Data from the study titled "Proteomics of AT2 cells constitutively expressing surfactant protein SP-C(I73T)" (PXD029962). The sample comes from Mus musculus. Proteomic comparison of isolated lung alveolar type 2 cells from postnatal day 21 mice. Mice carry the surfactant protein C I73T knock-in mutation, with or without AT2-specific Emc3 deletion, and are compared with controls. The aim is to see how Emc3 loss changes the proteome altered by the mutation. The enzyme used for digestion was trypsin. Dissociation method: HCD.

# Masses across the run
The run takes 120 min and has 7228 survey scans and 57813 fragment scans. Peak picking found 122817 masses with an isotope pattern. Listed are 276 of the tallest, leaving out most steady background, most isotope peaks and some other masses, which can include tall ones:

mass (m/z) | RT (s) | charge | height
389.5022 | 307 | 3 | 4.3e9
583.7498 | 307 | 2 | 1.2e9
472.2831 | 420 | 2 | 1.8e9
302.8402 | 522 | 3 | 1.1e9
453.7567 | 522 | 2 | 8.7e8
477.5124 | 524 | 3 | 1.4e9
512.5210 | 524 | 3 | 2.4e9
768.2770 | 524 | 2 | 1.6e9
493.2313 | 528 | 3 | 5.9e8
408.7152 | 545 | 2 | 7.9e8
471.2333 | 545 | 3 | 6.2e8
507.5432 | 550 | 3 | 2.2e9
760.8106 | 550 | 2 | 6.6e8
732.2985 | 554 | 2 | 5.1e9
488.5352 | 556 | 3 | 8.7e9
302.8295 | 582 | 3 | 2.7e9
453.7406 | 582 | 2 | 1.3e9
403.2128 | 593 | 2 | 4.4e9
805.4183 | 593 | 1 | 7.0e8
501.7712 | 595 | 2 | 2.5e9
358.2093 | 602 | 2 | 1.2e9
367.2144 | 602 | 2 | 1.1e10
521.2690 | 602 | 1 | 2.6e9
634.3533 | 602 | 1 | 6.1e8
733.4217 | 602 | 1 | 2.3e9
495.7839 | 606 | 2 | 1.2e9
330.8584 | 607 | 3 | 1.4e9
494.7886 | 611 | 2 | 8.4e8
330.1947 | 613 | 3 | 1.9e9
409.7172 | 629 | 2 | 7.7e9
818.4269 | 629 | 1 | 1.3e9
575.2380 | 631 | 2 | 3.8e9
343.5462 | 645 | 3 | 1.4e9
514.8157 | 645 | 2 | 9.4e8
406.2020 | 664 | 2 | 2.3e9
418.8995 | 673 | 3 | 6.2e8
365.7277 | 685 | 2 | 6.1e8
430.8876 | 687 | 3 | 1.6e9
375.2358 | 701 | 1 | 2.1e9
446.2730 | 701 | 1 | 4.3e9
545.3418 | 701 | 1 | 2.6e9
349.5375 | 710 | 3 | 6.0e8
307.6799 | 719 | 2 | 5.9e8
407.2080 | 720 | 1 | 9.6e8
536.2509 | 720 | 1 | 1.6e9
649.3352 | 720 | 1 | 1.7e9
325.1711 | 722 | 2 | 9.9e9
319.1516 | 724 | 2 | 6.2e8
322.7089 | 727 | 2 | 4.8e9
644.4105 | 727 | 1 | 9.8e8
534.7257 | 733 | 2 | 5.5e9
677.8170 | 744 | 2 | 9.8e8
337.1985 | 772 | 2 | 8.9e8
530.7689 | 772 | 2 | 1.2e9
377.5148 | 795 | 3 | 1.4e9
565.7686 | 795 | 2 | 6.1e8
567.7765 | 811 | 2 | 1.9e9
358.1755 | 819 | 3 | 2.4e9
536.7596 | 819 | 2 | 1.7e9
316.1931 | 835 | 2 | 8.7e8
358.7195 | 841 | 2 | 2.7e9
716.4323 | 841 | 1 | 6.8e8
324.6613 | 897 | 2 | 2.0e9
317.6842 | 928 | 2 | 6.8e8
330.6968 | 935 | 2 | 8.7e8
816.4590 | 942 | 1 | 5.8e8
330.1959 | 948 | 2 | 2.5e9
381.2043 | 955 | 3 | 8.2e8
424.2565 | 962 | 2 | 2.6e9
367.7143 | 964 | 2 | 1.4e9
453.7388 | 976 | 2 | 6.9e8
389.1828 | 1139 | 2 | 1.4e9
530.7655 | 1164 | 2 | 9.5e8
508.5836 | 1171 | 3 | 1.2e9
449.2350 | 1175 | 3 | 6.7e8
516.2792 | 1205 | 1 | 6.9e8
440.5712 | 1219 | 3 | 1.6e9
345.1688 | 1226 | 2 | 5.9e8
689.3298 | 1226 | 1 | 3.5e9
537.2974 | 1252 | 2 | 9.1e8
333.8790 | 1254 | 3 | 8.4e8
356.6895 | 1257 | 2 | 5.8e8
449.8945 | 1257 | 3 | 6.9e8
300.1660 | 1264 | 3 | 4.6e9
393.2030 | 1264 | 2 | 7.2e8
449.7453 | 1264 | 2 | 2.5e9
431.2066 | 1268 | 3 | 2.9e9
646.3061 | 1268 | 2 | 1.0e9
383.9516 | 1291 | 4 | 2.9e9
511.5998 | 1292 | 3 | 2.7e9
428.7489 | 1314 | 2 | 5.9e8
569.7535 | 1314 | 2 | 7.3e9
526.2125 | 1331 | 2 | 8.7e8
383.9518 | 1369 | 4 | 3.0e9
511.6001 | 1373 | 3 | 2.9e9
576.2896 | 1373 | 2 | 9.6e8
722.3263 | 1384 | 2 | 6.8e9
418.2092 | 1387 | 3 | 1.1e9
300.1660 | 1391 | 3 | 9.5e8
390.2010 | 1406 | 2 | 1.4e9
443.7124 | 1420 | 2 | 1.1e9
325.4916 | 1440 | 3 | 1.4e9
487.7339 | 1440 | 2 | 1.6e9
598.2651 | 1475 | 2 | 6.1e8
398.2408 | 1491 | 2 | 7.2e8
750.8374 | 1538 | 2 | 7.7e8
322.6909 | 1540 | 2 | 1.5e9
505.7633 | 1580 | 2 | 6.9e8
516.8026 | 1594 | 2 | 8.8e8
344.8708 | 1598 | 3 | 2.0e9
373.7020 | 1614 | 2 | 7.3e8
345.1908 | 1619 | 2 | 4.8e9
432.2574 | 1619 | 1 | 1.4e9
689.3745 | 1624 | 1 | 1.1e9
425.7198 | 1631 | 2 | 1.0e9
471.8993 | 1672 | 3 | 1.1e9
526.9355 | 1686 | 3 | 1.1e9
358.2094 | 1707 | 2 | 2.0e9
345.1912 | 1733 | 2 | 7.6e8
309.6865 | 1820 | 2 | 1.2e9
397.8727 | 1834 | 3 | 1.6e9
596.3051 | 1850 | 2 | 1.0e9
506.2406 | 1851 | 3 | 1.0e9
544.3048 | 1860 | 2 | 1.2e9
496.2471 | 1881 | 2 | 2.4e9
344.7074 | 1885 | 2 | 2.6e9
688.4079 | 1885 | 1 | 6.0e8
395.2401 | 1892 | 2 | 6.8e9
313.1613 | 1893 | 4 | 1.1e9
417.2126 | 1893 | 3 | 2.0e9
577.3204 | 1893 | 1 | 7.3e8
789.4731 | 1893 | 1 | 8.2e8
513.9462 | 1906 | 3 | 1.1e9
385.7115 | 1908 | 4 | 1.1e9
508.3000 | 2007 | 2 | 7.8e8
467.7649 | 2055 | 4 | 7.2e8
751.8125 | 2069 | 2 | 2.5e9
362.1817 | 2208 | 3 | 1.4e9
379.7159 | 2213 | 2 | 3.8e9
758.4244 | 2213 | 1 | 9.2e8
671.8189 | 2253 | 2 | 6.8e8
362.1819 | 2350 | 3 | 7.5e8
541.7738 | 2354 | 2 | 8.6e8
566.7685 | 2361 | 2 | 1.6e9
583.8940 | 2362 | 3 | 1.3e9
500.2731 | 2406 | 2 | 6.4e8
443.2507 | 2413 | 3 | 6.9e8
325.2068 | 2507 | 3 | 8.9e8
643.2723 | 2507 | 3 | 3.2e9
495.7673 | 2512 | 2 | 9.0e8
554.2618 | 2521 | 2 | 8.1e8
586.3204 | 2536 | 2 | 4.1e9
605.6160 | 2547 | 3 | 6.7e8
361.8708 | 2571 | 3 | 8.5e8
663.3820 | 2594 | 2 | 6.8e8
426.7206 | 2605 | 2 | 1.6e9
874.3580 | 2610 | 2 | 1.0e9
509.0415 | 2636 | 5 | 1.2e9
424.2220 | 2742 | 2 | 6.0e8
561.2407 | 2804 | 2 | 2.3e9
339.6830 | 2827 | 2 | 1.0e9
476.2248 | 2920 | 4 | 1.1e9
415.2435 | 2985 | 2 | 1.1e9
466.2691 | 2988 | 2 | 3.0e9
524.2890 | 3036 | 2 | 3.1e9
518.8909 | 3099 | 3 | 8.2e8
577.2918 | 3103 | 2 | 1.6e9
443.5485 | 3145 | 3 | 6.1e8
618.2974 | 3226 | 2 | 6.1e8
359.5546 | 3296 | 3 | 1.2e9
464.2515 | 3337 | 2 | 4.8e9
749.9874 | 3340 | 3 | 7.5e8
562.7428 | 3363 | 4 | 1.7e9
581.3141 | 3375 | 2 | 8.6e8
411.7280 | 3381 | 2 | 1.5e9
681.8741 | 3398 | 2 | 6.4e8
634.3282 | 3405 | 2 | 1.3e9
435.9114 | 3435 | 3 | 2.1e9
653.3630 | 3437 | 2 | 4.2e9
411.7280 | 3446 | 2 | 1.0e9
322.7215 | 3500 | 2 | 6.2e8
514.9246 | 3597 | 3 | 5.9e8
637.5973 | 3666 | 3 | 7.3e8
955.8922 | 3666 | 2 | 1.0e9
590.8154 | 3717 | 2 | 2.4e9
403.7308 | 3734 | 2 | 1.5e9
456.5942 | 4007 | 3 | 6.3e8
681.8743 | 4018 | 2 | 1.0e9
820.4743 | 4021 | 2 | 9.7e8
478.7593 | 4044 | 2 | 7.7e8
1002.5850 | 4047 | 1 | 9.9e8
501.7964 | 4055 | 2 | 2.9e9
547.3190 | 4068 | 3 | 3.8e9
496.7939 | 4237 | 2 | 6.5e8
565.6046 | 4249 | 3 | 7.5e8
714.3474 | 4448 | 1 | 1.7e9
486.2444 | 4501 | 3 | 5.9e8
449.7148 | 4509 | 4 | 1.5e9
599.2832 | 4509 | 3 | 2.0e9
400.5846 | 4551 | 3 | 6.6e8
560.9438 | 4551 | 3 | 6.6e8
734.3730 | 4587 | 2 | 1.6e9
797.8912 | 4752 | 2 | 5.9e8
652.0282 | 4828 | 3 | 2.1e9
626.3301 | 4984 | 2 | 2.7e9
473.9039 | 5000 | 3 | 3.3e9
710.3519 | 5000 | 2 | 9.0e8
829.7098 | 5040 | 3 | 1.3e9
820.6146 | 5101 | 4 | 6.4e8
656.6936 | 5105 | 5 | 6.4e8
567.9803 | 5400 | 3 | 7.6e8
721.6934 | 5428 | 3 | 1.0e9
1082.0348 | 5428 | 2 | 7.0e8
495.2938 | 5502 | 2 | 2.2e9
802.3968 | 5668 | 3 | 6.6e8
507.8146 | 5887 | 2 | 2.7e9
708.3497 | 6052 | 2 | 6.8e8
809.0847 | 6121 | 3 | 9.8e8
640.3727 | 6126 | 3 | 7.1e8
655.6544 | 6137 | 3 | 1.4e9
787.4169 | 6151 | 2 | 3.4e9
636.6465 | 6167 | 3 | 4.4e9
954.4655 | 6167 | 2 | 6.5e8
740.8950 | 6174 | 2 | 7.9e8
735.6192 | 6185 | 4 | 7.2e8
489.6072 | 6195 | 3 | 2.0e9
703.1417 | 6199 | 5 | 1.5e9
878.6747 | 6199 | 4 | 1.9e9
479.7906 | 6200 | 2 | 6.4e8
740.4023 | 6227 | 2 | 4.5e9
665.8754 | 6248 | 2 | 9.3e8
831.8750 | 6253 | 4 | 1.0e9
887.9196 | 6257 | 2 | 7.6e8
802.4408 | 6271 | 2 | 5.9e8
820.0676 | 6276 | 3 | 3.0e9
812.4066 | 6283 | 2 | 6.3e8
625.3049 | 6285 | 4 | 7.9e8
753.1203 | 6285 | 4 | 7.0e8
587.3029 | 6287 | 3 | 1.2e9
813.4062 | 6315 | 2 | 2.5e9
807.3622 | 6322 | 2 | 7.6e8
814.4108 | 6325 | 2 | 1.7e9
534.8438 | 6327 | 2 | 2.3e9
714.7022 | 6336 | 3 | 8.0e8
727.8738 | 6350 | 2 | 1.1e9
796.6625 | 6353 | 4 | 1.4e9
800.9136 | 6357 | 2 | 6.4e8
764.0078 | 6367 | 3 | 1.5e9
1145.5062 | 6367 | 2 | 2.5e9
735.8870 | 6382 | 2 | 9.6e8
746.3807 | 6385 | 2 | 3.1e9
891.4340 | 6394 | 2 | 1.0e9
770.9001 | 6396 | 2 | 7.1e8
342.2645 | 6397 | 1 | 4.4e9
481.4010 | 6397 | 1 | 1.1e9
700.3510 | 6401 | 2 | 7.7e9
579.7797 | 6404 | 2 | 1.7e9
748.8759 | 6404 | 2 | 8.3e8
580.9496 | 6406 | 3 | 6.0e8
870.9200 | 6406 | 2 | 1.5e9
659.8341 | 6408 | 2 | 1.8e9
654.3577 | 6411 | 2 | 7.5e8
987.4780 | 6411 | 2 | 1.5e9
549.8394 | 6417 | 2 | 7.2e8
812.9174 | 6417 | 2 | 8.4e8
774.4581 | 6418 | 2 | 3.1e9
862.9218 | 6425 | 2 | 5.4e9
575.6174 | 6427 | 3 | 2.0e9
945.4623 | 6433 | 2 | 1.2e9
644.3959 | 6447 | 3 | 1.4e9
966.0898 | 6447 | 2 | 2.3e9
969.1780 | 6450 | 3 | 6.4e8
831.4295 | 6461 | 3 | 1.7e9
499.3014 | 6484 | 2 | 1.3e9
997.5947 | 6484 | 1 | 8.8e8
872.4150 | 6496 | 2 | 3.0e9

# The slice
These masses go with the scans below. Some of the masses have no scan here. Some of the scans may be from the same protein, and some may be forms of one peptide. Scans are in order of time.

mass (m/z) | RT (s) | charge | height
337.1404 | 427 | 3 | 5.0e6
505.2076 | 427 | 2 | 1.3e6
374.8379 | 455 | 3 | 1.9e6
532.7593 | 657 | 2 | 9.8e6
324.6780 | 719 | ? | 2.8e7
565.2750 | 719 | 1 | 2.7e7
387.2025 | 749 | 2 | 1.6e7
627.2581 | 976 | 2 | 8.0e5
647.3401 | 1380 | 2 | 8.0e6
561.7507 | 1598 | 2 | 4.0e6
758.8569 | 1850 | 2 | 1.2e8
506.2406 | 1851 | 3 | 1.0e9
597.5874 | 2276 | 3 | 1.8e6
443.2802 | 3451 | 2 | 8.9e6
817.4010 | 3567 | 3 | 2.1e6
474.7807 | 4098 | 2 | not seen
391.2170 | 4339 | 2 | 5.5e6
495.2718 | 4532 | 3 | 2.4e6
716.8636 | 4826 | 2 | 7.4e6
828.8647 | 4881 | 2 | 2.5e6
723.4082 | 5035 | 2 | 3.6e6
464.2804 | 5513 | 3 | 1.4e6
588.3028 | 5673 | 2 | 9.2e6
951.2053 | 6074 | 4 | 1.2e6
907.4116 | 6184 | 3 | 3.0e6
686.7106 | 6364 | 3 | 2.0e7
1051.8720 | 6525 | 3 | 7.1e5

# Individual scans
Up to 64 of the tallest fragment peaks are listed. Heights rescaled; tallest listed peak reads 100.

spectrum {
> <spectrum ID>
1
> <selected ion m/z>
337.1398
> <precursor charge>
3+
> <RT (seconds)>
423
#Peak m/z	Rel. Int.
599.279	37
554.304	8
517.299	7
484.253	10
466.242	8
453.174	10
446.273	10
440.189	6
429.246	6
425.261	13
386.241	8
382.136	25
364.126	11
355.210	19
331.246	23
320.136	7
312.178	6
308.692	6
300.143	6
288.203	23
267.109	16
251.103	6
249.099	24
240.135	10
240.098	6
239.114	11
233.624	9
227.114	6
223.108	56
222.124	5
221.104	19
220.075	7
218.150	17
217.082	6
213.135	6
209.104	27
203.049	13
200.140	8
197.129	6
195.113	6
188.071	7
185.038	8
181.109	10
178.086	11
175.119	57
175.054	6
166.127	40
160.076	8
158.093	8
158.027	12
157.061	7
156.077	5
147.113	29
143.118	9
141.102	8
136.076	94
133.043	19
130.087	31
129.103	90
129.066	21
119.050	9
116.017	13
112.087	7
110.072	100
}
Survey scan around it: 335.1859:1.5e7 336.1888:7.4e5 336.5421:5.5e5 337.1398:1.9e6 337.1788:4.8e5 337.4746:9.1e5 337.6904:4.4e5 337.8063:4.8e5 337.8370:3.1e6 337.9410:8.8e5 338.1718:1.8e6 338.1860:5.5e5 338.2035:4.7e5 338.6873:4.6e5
Assignments:
H immonium 110.072
Y immonium 136.076
y1-H2O 129.103
y5 599.279
y1-NH3 130.087
y1 147.113
internal DEH 382.136
y3 355.210
a1 133.043
y2 218.150
internal DEH-H2O 364.126
internal DEHA 453.174
y4 484.253
y4-H2O++ 233.624
y2-H2O 200.140
y4-H2O 466.242
a2 220.075
y5++ 300.143
Shortlist:
1. C(cam)SYDEHAK: 99%

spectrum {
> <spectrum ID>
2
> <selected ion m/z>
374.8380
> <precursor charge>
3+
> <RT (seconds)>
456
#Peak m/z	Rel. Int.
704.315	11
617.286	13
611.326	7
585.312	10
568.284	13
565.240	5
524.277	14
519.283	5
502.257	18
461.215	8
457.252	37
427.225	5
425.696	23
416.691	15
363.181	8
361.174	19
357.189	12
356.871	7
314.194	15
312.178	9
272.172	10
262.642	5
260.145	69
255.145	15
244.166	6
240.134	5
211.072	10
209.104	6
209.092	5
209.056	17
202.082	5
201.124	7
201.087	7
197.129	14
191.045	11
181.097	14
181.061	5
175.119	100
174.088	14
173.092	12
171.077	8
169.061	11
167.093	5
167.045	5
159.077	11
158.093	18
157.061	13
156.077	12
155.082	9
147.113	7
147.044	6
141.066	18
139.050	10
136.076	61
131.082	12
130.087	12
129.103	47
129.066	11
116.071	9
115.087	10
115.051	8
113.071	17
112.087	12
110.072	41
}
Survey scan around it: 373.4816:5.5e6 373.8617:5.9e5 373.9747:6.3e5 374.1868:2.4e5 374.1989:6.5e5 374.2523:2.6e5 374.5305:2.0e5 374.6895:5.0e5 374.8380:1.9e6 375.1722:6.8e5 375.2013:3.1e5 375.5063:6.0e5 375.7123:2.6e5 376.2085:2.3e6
Assignments:
y1 175.119
y4++ 260.145
y7++ 425.696
y6++ 361.174
y1-NH3 158.093
y4-NH3 502.257
y2-NH3 314.194
y7-H2O++ 416.691
a2 174.088
y5-NH3 617.286
R-NH3 immonium 112.087
y6-NH3 704.315
y8++ 461.215
y4 519.283
b2 202.082
Shortlist:
1. NSAESDGMRR: 99%

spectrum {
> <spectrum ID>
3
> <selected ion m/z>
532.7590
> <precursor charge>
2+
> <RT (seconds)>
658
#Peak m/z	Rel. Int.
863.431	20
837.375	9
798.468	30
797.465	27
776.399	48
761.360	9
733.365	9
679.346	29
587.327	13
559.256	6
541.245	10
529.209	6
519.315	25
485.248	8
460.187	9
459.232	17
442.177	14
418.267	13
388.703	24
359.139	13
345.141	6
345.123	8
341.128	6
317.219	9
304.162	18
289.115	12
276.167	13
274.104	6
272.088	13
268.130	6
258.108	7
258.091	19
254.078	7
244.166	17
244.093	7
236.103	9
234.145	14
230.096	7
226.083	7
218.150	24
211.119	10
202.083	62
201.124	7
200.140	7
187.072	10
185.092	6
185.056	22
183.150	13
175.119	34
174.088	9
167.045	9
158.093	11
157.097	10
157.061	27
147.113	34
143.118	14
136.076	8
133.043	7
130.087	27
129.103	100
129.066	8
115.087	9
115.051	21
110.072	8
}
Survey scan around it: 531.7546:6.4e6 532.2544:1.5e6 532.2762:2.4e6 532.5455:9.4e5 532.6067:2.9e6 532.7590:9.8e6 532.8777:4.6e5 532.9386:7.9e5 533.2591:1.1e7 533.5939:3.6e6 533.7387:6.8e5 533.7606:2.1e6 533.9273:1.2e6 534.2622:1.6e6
Assignments:
y1-H2O 129.103
b2 202.083
y7 776.399
y1 147.113
y6 679.346
y1-NH3 130.087
y5 519.315
y2 218.150
y7++ 388.703
b2-NH3 185.056
y8 863.431
b3-NH3 272.088
internal PC(cam)T 359.139
y4 418.267
b3 289.115
y3 317.219
a2 174.088
internal PC(cam)TT 460.187
internal SPC(cam) 345.123
y2-NH3 201.124
y2-H2O 200.140
C(cam) immonium 133.043
internal PC(cam)T-H2O 341.128
internal PC(cam)TTV 559.256
Shortlist:
1. SNSPC(cam)TTVAK: 99%

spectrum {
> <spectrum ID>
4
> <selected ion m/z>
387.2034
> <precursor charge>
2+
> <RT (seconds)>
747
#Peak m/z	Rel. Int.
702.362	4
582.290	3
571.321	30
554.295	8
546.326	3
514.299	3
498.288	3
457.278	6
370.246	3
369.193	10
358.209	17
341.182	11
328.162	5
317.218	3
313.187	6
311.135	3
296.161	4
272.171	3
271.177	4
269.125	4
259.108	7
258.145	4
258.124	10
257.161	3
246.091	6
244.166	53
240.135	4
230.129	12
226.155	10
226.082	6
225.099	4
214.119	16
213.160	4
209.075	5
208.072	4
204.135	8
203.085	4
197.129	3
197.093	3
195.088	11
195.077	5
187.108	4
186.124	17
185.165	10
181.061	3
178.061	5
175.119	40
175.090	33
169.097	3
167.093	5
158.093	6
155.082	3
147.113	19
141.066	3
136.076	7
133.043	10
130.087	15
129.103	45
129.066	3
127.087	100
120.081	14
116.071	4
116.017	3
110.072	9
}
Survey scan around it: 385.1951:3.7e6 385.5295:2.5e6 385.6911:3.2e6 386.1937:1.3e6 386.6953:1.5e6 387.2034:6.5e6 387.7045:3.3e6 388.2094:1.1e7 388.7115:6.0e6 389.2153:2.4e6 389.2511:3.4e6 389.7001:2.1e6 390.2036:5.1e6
Assignments:
y2 244.166
y1-H2O 129.103
a2 175.090
y5 571.321
y1 147.113
y3 358.209
y1-NH3 130.087
y3-NH3 341.182
y2-H2O 226.155
y5-NH3 554.295
y4 457.278
internal NVN 328.162
y6 702.362
b2 203.085
Shortlist:
1. AMNVNPK: 99%

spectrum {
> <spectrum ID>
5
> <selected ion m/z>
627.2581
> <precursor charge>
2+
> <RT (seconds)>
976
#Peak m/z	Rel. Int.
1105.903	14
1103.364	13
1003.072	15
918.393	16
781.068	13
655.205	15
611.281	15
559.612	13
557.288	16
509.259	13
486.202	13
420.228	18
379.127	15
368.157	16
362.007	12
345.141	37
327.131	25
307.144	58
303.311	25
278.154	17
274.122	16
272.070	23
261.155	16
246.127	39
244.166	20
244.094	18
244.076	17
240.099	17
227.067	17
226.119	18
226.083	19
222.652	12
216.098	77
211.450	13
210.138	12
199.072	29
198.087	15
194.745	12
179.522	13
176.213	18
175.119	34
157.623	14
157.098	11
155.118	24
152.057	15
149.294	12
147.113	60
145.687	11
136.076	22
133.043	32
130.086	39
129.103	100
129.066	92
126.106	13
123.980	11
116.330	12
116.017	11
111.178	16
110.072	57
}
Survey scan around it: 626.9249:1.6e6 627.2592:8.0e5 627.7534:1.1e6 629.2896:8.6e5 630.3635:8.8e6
Assignments: nothing assigned
Shortlist: none found

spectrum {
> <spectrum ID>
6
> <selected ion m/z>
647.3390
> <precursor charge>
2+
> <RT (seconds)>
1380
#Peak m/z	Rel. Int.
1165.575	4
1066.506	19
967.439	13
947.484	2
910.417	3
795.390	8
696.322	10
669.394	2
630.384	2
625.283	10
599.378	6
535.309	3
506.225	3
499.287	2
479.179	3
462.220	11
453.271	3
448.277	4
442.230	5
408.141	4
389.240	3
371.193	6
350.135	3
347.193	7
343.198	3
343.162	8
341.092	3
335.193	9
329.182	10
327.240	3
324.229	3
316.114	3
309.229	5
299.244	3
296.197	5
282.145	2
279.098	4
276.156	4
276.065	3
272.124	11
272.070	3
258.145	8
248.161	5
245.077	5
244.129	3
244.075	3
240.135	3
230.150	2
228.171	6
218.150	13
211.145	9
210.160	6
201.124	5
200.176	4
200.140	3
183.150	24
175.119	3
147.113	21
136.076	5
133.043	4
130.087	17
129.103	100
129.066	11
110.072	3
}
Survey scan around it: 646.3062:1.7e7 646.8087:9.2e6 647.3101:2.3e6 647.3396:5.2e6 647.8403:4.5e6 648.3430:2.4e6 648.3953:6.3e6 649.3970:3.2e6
Assignments:
y1-H2O 129.103
y1 147.113
y10 1066.506
y1-NH3 130.087
y9 967.439
y2 218.150
internal VGD 272.124
y4 462.220
y5 625.283
y6 696.322
y3-H2O 329.182
b2-NH3 211.145
internal GDVA 343.162
y7 795.390
y3 347.193
b2-H2O 210.160
b2 228.171
internal VVGD 371.193
y2-NH3 201.124
b3-H2O 309.229
internal DE 245.077
Y immonium 136.076
y11 1165.575
internal YDE 408.141
internal YD 279.098
a2 200.176
a3 299.244
internal AYDE 479.179
internal AYD 350.135
internal DEA 316.114
b3 327.240
y8 910.417
y2-H2O 200.140
b7 669.394
b9 947.484
b5 499.287
Shortlist:
1. KVVGDVAYDEAK: 99%

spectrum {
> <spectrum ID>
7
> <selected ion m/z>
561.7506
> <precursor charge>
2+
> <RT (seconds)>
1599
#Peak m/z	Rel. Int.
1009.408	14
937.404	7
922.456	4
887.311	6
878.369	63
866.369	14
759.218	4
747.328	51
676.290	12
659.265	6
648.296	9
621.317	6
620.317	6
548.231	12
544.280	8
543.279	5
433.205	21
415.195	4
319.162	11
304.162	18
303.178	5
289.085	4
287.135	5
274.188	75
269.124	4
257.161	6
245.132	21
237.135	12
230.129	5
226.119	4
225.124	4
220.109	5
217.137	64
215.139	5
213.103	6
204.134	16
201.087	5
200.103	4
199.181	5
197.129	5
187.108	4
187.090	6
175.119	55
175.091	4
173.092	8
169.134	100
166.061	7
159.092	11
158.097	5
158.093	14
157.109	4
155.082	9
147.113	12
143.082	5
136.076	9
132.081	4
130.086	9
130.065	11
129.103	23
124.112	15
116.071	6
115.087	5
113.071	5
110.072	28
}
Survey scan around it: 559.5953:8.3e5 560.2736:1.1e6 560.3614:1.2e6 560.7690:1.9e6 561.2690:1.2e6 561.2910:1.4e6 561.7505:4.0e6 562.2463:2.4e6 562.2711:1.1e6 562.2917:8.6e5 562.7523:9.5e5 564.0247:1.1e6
Assignments:
a2 217.137
y7 878.369
y1 175.119
y6 747.328
b2 245.132
y3 433.205
y2 304.162
y8 1009.408
y1-NH3 158.093
y4 548.231
y5 676.290
y5-NH3 659.265
y2-NH3 287.135
y1-H2O 157.109
y3-H2O 415.195
Shortlist:
1. LMMAQDEER: 99%

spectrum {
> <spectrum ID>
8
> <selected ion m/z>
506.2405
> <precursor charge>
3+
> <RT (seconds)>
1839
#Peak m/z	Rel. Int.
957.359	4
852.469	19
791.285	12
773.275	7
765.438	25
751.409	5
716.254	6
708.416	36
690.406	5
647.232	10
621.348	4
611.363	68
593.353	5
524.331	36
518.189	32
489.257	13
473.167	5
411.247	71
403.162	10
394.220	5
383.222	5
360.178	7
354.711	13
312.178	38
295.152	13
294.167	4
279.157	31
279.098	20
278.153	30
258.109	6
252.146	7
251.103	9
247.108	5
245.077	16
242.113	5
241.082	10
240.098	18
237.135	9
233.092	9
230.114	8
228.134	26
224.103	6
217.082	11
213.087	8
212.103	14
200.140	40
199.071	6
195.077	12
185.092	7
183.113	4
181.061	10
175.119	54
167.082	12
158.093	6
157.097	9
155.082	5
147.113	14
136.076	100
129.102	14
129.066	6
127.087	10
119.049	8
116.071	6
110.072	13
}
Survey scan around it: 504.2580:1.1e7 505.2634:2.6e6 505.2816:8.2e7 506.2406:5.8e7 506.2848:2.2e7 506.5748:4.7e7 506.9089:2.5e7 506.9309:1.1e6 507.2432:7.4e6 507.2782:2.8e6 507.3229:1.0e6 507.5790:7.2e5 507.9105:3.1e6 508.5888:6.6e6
Assignments:
Y immonium 136.076
y3 411.247
y5 611.363
y1 175.119
y2 312.178
y4 524.331
y6 708.416
b4-H2O 518.189
y7 765.438
internal YD 279.098
y8 852.469
b2-H2O 240.098
internal DE 245.077
H immonium 110.072
y6++ 354.711
y2-NH3 295.152
b7-H2O 791.285
internal PS-H2O 167.082
internal ES 217.082
b3-H2O 403.162
b5-H2O 647.232
b2-NH3 241.082
internal GP-CO 127.087
internal YD-CO 251.103
internal PS-CO 157.097
internal VH 237.135
a2 230.114
internal PS 185.092
b2 258.109
internal SGP-H2O 224.103
y1-NH3 158.093
internal ES-H2O 199.071
internal SGP 242.113
y7++ 383.222
y5-H2O 593.353
internal GP 155.082
y3-NH3 394.220
y6-H2O 690.406
y2-H2O 294.167
Shortlist:
1. QEYDESGPSIVHR: 99%

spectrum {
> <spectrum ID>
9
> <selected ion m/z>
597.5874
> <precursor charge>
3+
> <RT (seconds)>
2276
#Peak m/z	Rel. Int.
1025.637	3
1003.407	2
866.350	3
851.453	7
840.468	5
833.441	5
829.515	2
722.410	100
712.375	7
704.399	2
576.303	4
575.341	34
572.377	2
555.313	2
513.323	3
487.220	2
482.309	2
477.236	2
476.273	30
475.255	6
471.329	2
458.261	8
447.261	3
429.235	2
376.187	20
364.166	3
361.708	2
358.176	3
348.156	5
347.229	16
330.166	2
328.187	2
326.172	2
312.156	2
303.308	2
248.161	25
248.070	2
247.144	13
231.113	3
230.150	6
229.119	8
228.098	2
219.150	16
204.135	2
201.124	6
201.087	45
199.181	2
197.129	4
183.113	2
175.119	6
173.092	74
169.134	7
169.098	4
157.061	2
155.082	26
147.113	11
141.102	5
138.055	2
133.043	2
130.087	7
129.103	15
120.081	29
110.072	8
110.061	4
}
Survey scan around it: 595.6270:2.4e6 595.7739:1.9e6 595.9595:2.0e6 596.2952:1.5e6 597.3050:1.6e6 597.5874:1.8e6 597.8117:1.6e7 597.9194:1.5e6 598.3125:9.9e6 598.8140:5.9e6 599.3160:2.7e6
Assignments:
y1-H2O 129.103
y1 147.113
H immonium 110.072
y1-NH3 130.087
y3 364.166
y7 866.350
b2 248.070
C(cam) immonium 133.043
y2 204.135
y8 1003.407
Shortlist:
1. SC(cam)ASPVWHC(cam)DQVC(cam)GK: 90%

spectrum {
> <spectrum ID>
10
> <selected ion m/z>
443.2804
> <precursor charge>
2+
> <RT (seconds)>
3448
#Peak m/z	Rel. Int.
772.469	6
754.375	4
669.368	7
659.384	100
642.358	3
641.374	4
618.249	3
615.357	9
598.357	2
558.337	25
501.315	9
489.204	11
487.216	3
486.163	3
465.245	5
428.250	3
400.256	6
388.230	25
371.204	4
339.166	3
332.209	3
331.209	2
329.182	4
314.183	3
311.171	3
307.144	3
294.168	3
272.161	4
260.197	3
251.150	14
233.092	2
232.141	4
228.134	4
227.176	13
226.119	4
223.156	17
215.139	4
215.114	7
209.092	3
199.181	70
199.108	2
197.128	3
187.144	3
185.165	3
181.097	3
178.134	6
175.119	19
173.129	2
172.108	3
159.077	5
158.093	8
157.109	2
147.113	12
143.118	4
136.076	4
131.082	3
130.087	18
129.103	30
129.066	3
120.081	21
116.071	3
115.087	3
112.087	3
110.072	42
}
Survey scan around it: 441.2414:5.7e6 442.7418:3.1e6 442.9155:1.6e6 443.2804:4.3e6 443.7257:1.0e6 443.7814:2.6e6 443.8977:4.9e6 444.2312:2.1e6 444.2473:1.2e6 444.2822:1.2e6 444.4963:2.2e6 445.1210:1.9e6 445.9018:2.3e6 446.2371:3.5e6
Assignments:
y7 659.384
a2 199.181
y6 558.337
y4 388.230
y1 175.119
b2 227.176
y5 501.315
y1-NH3 158.093
y2-NH3 215.114
y8 772.469
internal TG 159.077
internal TGLG 329.182
internal ITG 272.161
y2 232.141
internal IT 215.139
y4-NH3 371.204
internal GLG 228.134
y7-H2O 641.374
internal IT-H2O 197.128
R-NH3 immonium 112.087
y7-NH3 642.358
internal IT-CO 187.144
internal TG-CO 131.082
y3-NH3 314.183
y1-H2O 157.109
y3 331.209
Shortlist:
1. LITGLGVGR: 99%

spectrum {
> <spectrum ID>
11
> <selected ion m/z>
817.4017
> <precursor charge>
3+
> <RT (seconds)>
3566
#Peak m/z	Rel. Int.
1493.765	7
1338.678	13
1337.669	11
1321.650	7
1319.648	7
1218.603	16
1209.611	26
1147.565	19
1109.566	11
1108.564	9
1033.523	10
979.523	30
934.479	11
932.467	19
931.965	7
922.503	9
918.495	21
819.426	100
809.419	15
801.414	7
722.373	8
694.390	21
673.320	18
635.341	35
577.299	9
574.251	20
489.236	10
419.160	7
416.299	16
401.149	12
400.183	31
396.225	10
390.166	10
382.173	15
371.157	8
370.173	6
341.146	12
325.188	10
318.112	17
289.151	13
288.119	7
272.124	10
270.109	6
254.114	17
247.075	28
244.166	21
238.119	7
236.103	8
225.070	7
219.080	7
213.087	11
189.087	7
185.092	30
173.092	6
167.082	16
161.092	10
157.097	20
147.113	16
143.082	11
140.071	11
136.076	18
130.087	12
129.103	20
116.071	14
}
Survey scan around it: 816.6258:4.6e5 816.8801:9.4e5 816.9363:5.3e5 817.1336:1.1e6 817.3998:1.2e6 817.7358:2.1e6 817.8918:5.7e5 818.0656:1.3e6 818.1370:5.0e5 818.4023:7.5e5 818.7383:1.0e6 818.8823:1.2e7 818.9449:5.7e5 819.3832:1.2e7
Assignments:
internal PSSQ 400.183
y8 979.523
y10 1209.611
y5 694.390
y1-H2O 129.103
Y immonium 136.076
internal PSS-H2O 254.114
y3 416.299
y1 147.113
y6 809.419
y11 13C 1338.678
y1-NH3 130.087
y9 13C 1109.566
y11 1337.669
internal PSS 272.124
a2 161.092
y9 1108.564
y7 922.503
y17++ 931.965
y13 1493.765
internal TEG 288.119
b2 189.087
internal TEG-H2O 270.109
internal PSAN 370.173
Shortlist:
1. STPSSQPSANGVQTEGLDYDRLK: 99%

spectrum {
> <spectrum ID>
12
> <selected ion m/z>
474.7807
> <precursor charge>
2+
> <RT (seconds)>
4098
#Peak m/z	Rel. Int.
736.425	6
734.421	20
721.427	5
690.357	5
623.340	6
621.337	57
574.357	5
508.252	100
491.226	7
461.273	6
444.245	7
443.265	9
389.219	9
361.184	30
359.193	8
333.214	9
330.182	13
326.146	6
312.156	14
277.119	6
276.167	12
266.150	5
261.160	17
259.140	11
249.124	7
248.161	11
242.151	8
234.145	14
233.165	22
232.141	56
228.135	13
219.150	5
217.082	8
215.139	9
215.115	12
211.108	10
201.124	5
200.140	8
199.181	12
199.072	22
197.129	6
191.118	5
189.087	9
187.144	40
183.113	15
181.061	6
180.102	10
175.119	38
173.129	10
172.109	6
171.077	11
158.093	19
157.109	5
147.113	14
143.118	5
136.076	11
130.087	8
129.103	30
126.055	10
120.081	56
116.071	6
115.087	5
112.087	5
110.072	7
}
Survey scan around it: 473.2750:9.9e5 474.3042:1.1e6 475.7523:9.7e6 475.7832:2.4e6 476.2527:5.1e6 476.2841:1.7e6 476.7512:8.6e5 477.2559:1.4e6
Assignments:
F immonium 120.081
y1-H2O 129.103
y1 147.113
y2 234.145
b2 228.135
b2-NH3 211.108
y3 333.214
y4-H2O 443.265
y1-NH3 130.087
a2 200.140
y4-NH3 444.245
y4 461.273
y5 574.357
y6 721.427
Shortlist:
1. LNFIQVSK: 99%
Likely also present: ESLLFEGR, 2+, precursor 475.75. Ions: y1 175.119, b2 217.082, y2 232.141, y3 361.184, y4 508.252, y5 621.337, y6 734.421

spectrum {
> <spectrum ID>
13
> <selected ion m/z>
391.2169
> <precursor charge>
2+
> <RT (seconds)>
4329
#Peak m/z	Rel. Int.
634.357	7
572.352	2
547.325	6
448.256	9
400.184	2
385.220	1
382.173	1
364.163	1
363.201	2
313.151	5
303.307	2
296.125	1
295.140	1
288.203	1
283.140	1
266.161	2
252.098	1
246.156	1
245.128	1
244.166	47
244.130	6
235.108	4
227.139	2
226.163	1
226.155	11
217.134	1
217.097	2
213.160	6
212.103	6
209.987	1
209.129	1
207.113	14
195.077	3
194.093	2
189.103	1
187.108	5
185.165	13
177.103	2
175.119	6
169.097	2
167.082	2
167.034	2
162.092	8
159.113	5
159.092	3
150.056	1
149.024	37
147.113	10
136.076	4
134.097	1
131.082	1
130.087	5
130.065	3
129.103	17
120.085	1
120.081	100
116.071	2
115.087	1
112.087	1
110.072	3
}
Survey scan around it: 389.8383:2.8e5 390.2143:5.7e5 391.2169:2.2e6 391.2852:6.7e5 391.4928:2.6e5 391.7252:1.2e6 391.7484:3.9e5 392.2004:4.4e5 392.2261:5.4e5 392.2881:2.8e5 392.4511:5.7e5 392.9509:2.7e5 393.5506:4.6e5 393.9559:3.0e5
Assignments:
F immonium 120.081
y2 244.166
y1-H2O 129.103
a2 207.113
y2-H2O 226.155
y1 147.113
y4 448.256
y6 634.357
y5 547.325
internal SVG 244.130
internal SV-CO 159.113
internal SV 187.108
y1-NH3 130.087
b2 235.108
b2-H2O 217.097
y2-NH3 227.139
internal SV-H2O 169.097
internal FP-CO 217.134
internal FP 245.128
Shortlist:
1. FSVGFPK: 80%

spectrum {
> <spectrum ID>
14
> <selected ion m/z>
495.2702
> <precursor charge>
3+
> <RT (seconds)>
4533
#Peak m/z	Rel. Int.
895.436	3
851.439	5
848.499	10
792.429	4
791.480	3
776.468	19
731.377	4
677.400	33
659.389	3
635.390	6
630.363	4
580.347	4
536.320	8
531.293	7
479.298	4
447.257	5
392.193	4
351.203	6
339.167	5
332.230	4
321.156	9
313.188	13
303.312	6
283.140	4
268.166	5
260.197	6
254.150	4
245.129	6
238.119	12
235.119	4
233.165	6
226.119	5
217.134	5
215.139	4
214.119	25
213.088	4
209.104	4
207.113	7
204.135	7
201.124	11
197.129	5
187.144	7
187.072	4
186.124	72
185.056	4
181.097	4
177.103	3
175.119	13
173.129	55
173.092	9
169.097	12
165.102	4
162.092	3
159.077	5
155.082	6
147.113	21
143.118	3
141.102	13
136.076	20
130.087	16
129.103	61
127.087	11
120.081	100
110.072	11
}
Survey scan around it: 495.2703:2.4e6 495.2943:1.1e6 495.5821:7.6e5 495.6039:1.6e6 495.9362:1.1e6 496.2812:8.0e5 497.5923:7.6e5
Assignments:
F immonium 120.081
y1-H2O 129.103
a2 173.129
internal GGV 214.119
y1 147.113
y1-NH3 130.087
internal GGVV 313.188
b2 201.124
y8 848.499
y4 536.320
y3 351.203
y5 635.390
y7 791.480
Shortlist:
1. SLFSSNGGVVK(cam)GFK: 70%

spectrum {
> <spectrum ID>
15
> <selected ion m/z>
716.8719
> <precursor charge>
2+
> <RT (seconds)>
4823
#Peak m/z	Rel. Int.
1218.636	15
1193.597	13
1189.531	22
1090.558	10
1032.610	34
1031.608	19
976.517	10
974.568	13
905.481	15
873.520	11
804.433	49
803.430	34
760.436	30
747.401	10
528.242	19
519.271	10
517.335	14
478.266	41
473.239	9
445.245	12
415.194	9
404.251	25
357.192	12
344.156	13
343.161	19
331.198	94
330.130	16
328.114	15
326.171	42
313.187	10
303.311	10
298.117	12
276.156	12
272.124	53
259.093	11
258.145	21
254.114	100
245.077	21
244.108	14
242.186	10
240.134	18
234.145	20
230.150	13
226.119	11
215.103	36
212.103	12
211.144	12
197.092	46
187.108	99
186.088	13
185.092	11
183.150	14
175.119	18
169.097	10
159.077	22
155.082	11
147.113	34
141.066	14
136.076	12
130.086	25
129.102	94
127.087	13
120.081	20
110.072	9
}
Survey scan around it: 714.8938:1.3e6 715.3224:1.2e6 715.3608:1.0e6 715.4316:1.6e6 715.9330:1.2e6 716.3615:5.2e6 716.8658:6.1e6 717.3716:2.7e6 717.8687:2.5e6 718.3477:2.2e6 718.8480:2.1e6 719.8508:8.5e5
Assignments:
a2 187.108
y1-H2O 129.102
b2-H2O 197.092
b2 215.103
y1 147.113
y6 760.436
y1-NH3 130.086
y3 404.251
y2-H2O 258.145
b3 330.130
y10 1218.636
y4 517.335
y8 974.568
internal IGW 357.192
y2 276.156
y7 873.520
Shortlist:
1. DVDETIGWIKEK: 99%

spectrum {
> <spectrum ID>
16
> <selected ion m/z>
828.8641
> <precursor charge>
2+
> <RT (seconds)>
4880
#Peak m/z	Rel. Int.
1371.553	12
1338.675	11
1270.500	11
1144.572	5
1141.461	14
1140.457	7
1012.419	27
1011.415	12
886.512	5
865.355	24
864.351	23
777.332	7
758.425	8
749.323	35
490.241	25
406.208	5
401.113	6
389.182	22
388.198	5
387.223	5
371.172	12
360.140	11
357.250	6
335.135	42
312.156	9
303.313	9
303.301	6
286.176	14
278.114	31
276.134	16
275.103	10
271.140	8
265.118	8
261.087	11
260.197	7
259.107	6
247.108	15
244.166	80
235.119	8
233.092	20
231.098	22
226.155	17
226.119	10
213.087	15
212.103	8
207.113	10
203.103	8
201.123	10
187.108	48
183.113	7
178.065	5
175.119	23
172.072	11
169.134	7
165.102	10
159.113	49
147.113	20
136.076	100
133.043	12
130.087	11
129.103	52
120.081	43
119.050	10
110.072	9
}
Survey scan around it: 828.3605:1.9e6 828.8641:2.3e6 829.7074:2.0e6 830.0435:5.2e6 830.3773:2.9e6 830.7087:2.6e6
Assignments: nothing assigned
Shortlist: unknown

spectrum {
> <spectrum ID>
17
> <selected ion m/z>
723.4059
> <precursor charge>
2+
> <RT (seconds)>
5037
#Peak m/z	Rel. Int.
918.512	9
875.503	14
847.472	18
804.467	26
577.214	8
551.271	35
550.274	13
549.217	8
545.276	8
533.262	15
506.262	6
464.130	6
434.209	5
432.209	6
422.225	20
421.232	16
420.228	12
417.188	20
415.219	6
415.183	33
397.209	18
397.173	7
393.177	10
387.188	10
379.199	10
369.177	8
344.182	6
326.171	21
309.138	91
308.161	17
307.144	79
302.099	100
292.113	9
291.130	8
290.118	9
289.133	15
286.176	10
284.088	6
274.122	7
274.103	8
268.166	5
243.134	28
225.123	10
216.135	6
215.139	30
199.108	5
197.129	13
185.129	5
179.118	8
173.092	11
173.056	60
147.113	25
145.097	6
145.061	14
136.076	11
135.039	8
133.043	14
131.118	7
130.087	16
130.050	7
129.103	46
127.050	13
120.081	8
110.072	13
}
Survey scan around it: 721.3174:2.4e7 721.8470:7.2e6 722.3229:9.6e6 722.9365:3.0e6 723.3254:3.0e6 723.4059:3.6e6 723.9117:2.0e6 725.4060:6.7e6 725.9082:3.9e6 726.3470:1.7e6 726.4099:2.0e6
Assignments:
y1-H2O 129.103
a2 215.139
b2 243.134
y1 147.113
b3-H2O 326.171
b4-H2O 397.209
y7 847.472
y1-NH3 130.087
b2-H2O 225.123
y8 918.512
b3 344.182
b4 415.219
Shortlist:
1. EITALAPSTMK(carb)IK: 35%

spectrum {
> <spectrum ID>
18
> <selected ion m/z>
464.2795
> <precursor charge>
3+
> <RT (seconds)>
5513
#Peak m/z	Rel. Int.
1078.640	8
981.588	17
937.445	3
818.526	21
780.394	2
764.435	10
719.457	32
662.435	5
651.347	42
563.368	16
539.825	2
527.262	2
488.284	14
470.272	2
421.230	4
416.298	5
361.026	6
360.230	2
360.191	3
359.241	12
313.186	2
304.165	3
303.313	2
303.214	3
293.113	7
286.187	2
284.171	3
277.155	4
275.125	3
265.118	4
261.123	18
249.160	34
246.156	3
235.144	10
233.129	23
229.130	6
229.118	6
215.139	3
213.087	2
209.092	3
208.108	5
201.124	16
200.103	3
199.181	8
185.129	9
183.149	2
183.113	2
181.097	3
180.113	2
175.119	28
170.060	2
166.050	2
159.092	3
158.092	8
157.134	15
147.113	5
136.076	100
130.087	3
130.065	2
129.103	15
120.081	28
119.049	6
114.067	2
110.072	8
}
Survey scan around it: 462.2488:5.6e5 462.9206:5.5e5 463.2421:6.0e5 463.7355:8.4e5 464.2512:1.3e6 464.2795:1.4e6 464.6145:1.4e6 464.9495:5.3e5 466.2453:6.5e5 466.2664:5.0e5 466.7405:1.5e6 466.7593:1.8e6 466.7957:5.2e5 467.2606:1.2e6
Assignments:
Y immonium 136.076
y6 719.457
y1 175.119
F immonium 120.081
internal PY-CO 233.129
y7 818.526
internal PY 261.123
y8 981.588
y4 563.368
a2 157.134
b2 185.129
y9 1078.640
y1-NH3 158.092
y3 416.298
y5 662.435
internal AQ 200.103
y2 303.214
internal GVF 304.165
internal PYV 360.191
y6++ 360.230
y9++ 539.825
b3 313.186
y2-NH3 286.187
Shortlist:
1. LAQPYVGVFLKR: 99%
Likely also present: YLYEIAR, 2+, precursor 464.25. Ions: y2 246.156, b2 277.155, y3 359.241, y4 488.284, y5 651.347, y6 764.435

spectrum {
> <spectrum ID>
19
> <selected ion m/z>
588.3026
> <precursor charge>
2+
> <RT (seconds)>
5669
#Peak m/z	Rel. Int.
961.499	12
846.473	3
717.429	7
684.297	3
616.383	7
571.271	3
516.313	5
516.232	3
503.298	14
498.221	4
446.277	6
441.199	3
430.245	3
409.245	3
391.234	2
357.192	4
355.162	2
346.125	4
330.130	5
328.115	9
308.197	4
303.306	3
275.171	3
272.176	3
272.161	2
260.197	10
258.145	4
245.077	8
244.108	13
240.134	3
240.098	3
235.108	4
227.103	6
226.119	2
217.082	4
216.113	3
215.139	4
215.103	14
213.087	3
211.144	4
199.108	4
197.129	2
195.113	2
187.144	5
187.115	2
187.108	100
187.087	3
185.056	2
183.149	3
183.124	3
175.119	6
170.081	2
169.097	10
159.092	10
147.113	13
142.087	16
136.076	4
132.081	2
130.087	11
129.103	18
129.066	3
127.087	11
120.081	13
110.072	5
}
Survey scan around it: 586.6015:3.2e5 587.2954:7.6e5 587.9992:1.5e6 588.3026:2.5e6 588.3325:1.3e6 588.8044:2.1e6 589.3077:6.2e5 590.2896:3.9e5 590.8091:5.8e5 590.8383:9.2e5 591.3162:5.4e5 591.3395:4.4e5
Compared with scan 15, the neutral mass is about 257.14 Da lighter. The peaks in common include that scan's b2, b3 and y1. Shifted by that mass: that scan's y4 to 260.197 (y2 here), y6 to 503.298 (y4 here), y7 to 616.383 (y5 here), y8 to 717.429 (y6 here), y10 to 961.499 (y8 here).
Assignments:
a2 187.108
y1-H2O 129.103
y4 503.298
b2 215.103
y1 147.113
internal GW 244.108
y8 961.499
y1-NH3 130.087
W immonium 159.092
y2 260.197
internal DET-H2O 328.115
internal DE 245.077
y6 717.429
y5 616.383
y3 446.277
b3 330.130
internal TI-CO 187.144
internal DE-CO 217.082
internal IGW 357.192
internal DET 346.125
internal TI 215.139
y7 846.473
internal GW-CO 216.113
internal TI-H2O 197.129
internal TIG 272.161
Shortlist:
1. DVDETIGWIK: 99%

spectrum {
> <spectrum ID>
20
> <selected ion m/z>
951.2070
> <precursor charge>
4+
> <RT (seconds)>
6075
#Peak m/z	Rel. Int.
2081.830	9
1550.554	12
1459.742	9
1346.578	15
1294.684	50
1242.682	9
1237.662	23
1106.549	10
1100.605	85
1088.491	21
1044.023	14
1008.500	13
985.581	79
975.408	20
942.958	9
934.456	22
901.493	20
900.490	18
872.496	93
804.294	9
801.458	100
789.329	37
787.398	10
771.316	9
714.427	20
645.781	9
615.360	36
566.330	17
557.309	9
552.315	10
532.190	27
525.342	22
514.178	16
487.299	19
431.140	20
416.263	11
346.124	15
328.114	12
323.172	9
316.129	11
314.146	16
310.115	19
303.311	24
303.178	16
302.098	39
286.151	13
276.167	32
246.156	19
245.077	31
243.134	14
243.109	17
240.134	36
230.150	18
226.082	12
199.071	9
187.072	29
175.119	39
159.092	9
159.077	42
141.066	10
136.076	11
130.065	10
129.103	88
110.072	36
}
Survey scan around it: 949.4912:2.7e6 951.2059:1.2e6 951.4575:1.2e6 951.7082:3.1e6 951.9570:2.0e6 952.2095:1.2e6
Assignments:
y7 801.458
y8 872.496
y10 1100.605
y9 985.581
y12 1294.684
a2 159.077
b3 302.098
y1 175.119
b7 789.329
y5 615.360
H immonium 110.072
internal DE 245.077
b2 187.072
b5 532.190
y11 1237.662
b9 1088.491
b8 975.408
y6 714.427
b4 431.140
internal GHD 310.115
y4 487.299
internal TK 230.150
internal NQ 243.109
internal NQA 314.146
y2 303.178
b5-H2O 514.178
b11 1346.578
internal DET 346.124
internal IE 243.134
y2-NH3 286.151
internal DET-H2O 328.114
y3 416.263
internal EW 316.129
Y immonium 136.076
b7-H2O 771.316
W immonium 159.092
internal KEWI 557.309
Shortlist:
1. DADETKEWIEEKNQALNTDNYGHDLASVQALQR: 99%

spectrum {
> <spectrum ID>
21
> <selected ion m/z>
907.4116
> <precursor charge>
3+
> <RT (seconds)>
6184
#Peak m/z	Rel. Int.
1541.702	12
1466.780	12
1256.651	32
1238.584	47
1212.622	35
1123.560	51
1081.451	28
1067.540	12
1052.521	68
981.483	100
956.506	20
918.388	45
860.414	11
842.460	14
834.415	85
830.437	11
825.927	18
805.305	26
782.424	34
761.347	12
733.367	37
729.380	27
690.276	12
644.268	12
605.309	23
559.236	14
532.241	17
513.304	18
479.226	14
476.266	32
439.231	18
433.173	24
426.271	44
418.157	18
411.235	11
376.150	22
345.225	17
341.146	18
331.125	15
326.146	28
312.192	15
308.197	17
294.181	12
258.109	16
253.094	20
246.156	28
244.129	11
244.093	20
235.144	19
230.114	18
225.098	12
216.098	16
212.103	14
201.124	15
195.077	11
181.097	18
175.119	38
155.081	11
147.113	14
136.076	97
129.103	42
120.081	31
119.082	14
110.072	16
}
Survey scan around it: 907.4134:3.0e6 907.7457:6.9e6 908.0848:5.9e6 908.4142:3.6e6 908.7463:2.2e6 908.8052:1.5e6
Assignments:
y8 981.483
Y immonium 136.076
y7 834.415
y9 1052.521
y10 1123.560
y11 1238.584
b8 918.388
y1 175.119
y6 733.367
y4 476.266
F immonium 120.081
b9 1081.451
y2 246.156
b7 805.305
y5 605.309
internal QD 244.093
internal TQ 230.114
internal SSQD 418.157
y3 345.225
internal QE 258.109
internal SQ 216.098
internal SQD 331.125
internal TQ-H2O 212.103
b5 559.236
b6 690.276
internal DK 244.129
Shortlist:
1. GEDKEMDIYVSSQDAAFTQEMVAR: 99%

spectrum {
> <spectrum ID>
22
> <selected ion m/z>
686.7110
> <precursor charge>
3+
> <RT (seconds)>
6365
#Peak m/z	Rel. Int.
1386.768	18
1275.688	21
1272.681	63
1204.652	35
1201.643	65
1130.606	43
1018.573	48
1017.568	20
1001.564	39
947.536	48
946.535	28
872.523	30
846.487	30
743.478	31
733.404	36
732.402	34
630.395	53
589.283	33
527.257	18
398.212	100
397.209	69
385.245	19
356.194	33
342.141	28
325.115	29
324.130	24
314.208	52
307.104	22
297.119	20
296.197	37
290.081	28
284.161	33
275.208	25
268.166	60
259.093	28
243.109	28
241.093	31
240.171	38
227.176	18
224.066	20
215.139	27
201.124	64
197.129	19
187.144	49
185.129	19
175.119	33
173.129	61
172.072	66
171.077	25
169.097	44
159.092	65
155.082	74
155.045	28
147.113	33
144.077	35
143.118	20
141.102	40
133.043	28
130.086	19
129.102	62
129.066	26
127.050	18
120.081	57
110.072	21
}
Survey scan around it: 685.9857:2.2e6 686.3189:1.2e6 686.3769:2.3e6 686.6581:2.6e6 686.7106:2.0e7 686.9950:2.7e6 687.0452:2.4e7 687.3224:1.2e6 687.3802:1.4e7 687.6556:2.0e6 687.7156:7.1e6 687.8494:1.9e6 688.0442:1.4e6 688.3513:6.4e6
Assignments:
b2 172.072
y10 1201.643
y11 1272.681
y1-H2O 129.102
y5 630.395
internal ISL 314.208
y9 1130.606
y8 1001.564
internal ISL-H2O 296.197
a2 144.077
internal INQ 356.194
y1 147.113
b3-H2O 241.093
y6 743.478
y7 872.523
b4-H2O 342.141
b2-NH3 155.045
y2 275.208
y1-NH3 130.086
internal SLLA 385.245
Shortlist:
1. NGSTISLLAAEEEINQLKK: 99%

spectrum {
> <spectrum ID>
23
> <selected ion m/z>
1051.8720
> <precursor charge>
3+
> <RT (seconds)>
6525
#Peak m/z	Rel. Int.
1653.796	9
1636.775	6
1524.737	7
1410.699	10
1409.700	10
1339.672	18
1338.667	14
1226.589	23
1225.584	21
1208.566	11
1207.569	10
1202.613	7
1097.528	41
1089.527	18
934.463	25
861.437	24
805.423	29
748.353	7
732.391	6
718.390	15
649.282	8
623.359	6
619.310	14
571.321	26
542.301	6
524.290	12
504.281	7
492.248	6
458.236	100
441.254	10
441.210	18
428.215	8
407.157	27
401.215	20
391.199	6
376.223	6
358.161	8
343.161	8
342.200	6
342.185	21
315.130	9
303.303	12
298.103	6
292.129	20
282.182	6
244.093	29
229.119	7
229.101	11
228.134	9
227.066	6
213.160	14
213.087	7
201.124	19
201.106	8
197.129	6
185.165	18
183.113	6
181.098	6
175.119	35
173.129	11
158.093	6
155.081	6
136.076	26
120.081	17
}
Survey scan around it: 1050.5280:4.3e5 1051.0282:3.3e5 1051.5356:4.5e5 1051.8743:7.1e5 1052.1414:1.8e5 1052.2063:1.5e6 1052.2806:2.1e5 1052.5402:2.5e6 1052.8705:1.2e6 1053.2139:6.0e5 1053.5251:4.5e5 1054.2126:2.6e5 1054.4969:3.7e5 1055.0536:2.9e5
Assignments:
y4 458.236
y9 1097.528
y1 175.119
internal QD 244.093
y7 805.423
internal YQD 407.157
y5 571.321
Y immonium 136.076
y8 934.463
b7 861.437
y10 13C 1226.589
y10 1225.584
internal PMI 342.185
internal YQ 292.129
y3 401.215
internal VT 201.124
y11 13C 1339.672
y4-NH3 441.210
a2 185.165
b9 1089.527
F immonium 120.081
y6 718.390
b2 213.160
y11 1338.667
b5 619.310
internal VT-CO 173.129
y10-NH3 1208.566
internal PM 229.101
y12 13C 1410.699
y10-H2O 1207.569
internal PMIV 441.254
y12 1409.700
internal QDA 315.130
internal VQ 228.134
internal QDAL 428.215
internal PM-CO 201.106
internal VQD 343.161
internal DIE 358.161
y13 1524.737
b10 1202.613
b4 504.281
internal DI 229.119
internal VYQ 391.199
internal GP 155.081
y1-NH3 158.093
b6 732.391
internal VT-H2O 183.113
internal PMIVT 542.301
b3 376.223
Shortlist:
1. IVYQDIEPMIVTVQDALQYESFIGPER: 99%

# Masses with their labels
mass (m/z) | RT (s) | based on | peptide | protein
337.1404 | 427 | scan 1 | C(cam)SYDEHAK | Alb
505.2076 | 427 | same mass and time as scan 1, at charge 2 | C(cam)SYDEHAK | Alb
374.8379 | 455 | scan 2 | NSAESDGMRR | Xpnpep1
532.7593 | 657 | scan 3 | SNSPC(cam)TTVAK | Spata18
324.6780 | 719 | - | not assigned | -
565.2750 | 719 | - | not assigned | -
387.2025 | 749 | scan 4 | AMNVNPK | Spata18
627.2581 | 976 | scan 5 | not assigned | -
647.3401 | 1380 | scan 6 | KVVGDVAYDEAK | Mthfd1
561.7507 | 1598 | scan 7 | LMMAQDEER | Xpot
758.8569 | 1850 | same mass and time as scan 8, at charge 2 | QEYDESGPSIVHR | Actg1 (or a close relative)
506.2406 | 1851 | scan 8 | QEYDESGPSIVHR | Actg1 (or a close relative)
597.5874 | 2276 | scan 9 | SC(cam)ASPVWHC(cam)DQVC(cam)GK | Nfxl1
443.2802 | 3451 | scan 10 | LITGLGVGR | Mybbp1a
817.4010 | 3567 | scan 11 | STPSSQPSANGVQTEGLDYDRLK | Enah
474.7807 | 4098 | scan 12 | LNFIQVSK | Ints9
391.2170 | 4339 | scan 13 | FSVGFPK (uncertain) | Aox3, if the peptide is right
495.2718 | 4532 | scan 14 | SLFSSNGGVVK(cam)GFK (uncertain) | Ptbp1, if the peptide is right
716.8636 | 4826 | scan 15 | DVDETIGWIKEK | Sptan1
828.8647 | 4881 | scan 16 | not assigned | -
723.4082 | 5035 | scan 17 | EITALAPSTMK(carb)IK (only a guess) | Actg1 (or a close relative), if the peptide is right
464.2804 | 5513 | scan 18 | LAQPYVGVFLKR | Lonp1
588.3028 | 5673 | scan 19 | DVDETIGWIK | Sptan1
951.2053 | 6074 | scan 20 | DADETKEWIEEKNQALNTDNYGHDLASVQALQR | Sptan1
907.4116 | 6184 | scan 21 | GEDKEMDIYVSSQDAAFTQEMVAR | Aox3
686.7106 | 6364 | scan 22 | NGSTISLLAAEEEINQLKK | Spata18
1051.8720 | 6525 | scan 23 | IVYQDIEPMIVTVQDALQYESFIGPER | Aox3

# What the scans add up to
- Scans 3, 4 and 22: 3 peptides of Mitochondria-eating protein (Spata18, Q0P557). These scans cover residues 152-170, 271-280 and 397-403 of its 537 residues.
- Scans 15, 19 and 20: 3 peptides of Spectrin alpha chain, non-erythrocytic 1 (Sptan1, P16546). These scans cover residues 263-274 and 1241-1273 of its 2472 residues.
- Scans 21 and 23: 2 peptides of Aldehyde oxidase 3 (Aox3, G3X982). These scans cover residues 691-717 and 760-783 of its 1335 residues. Scan 13 may belong here too.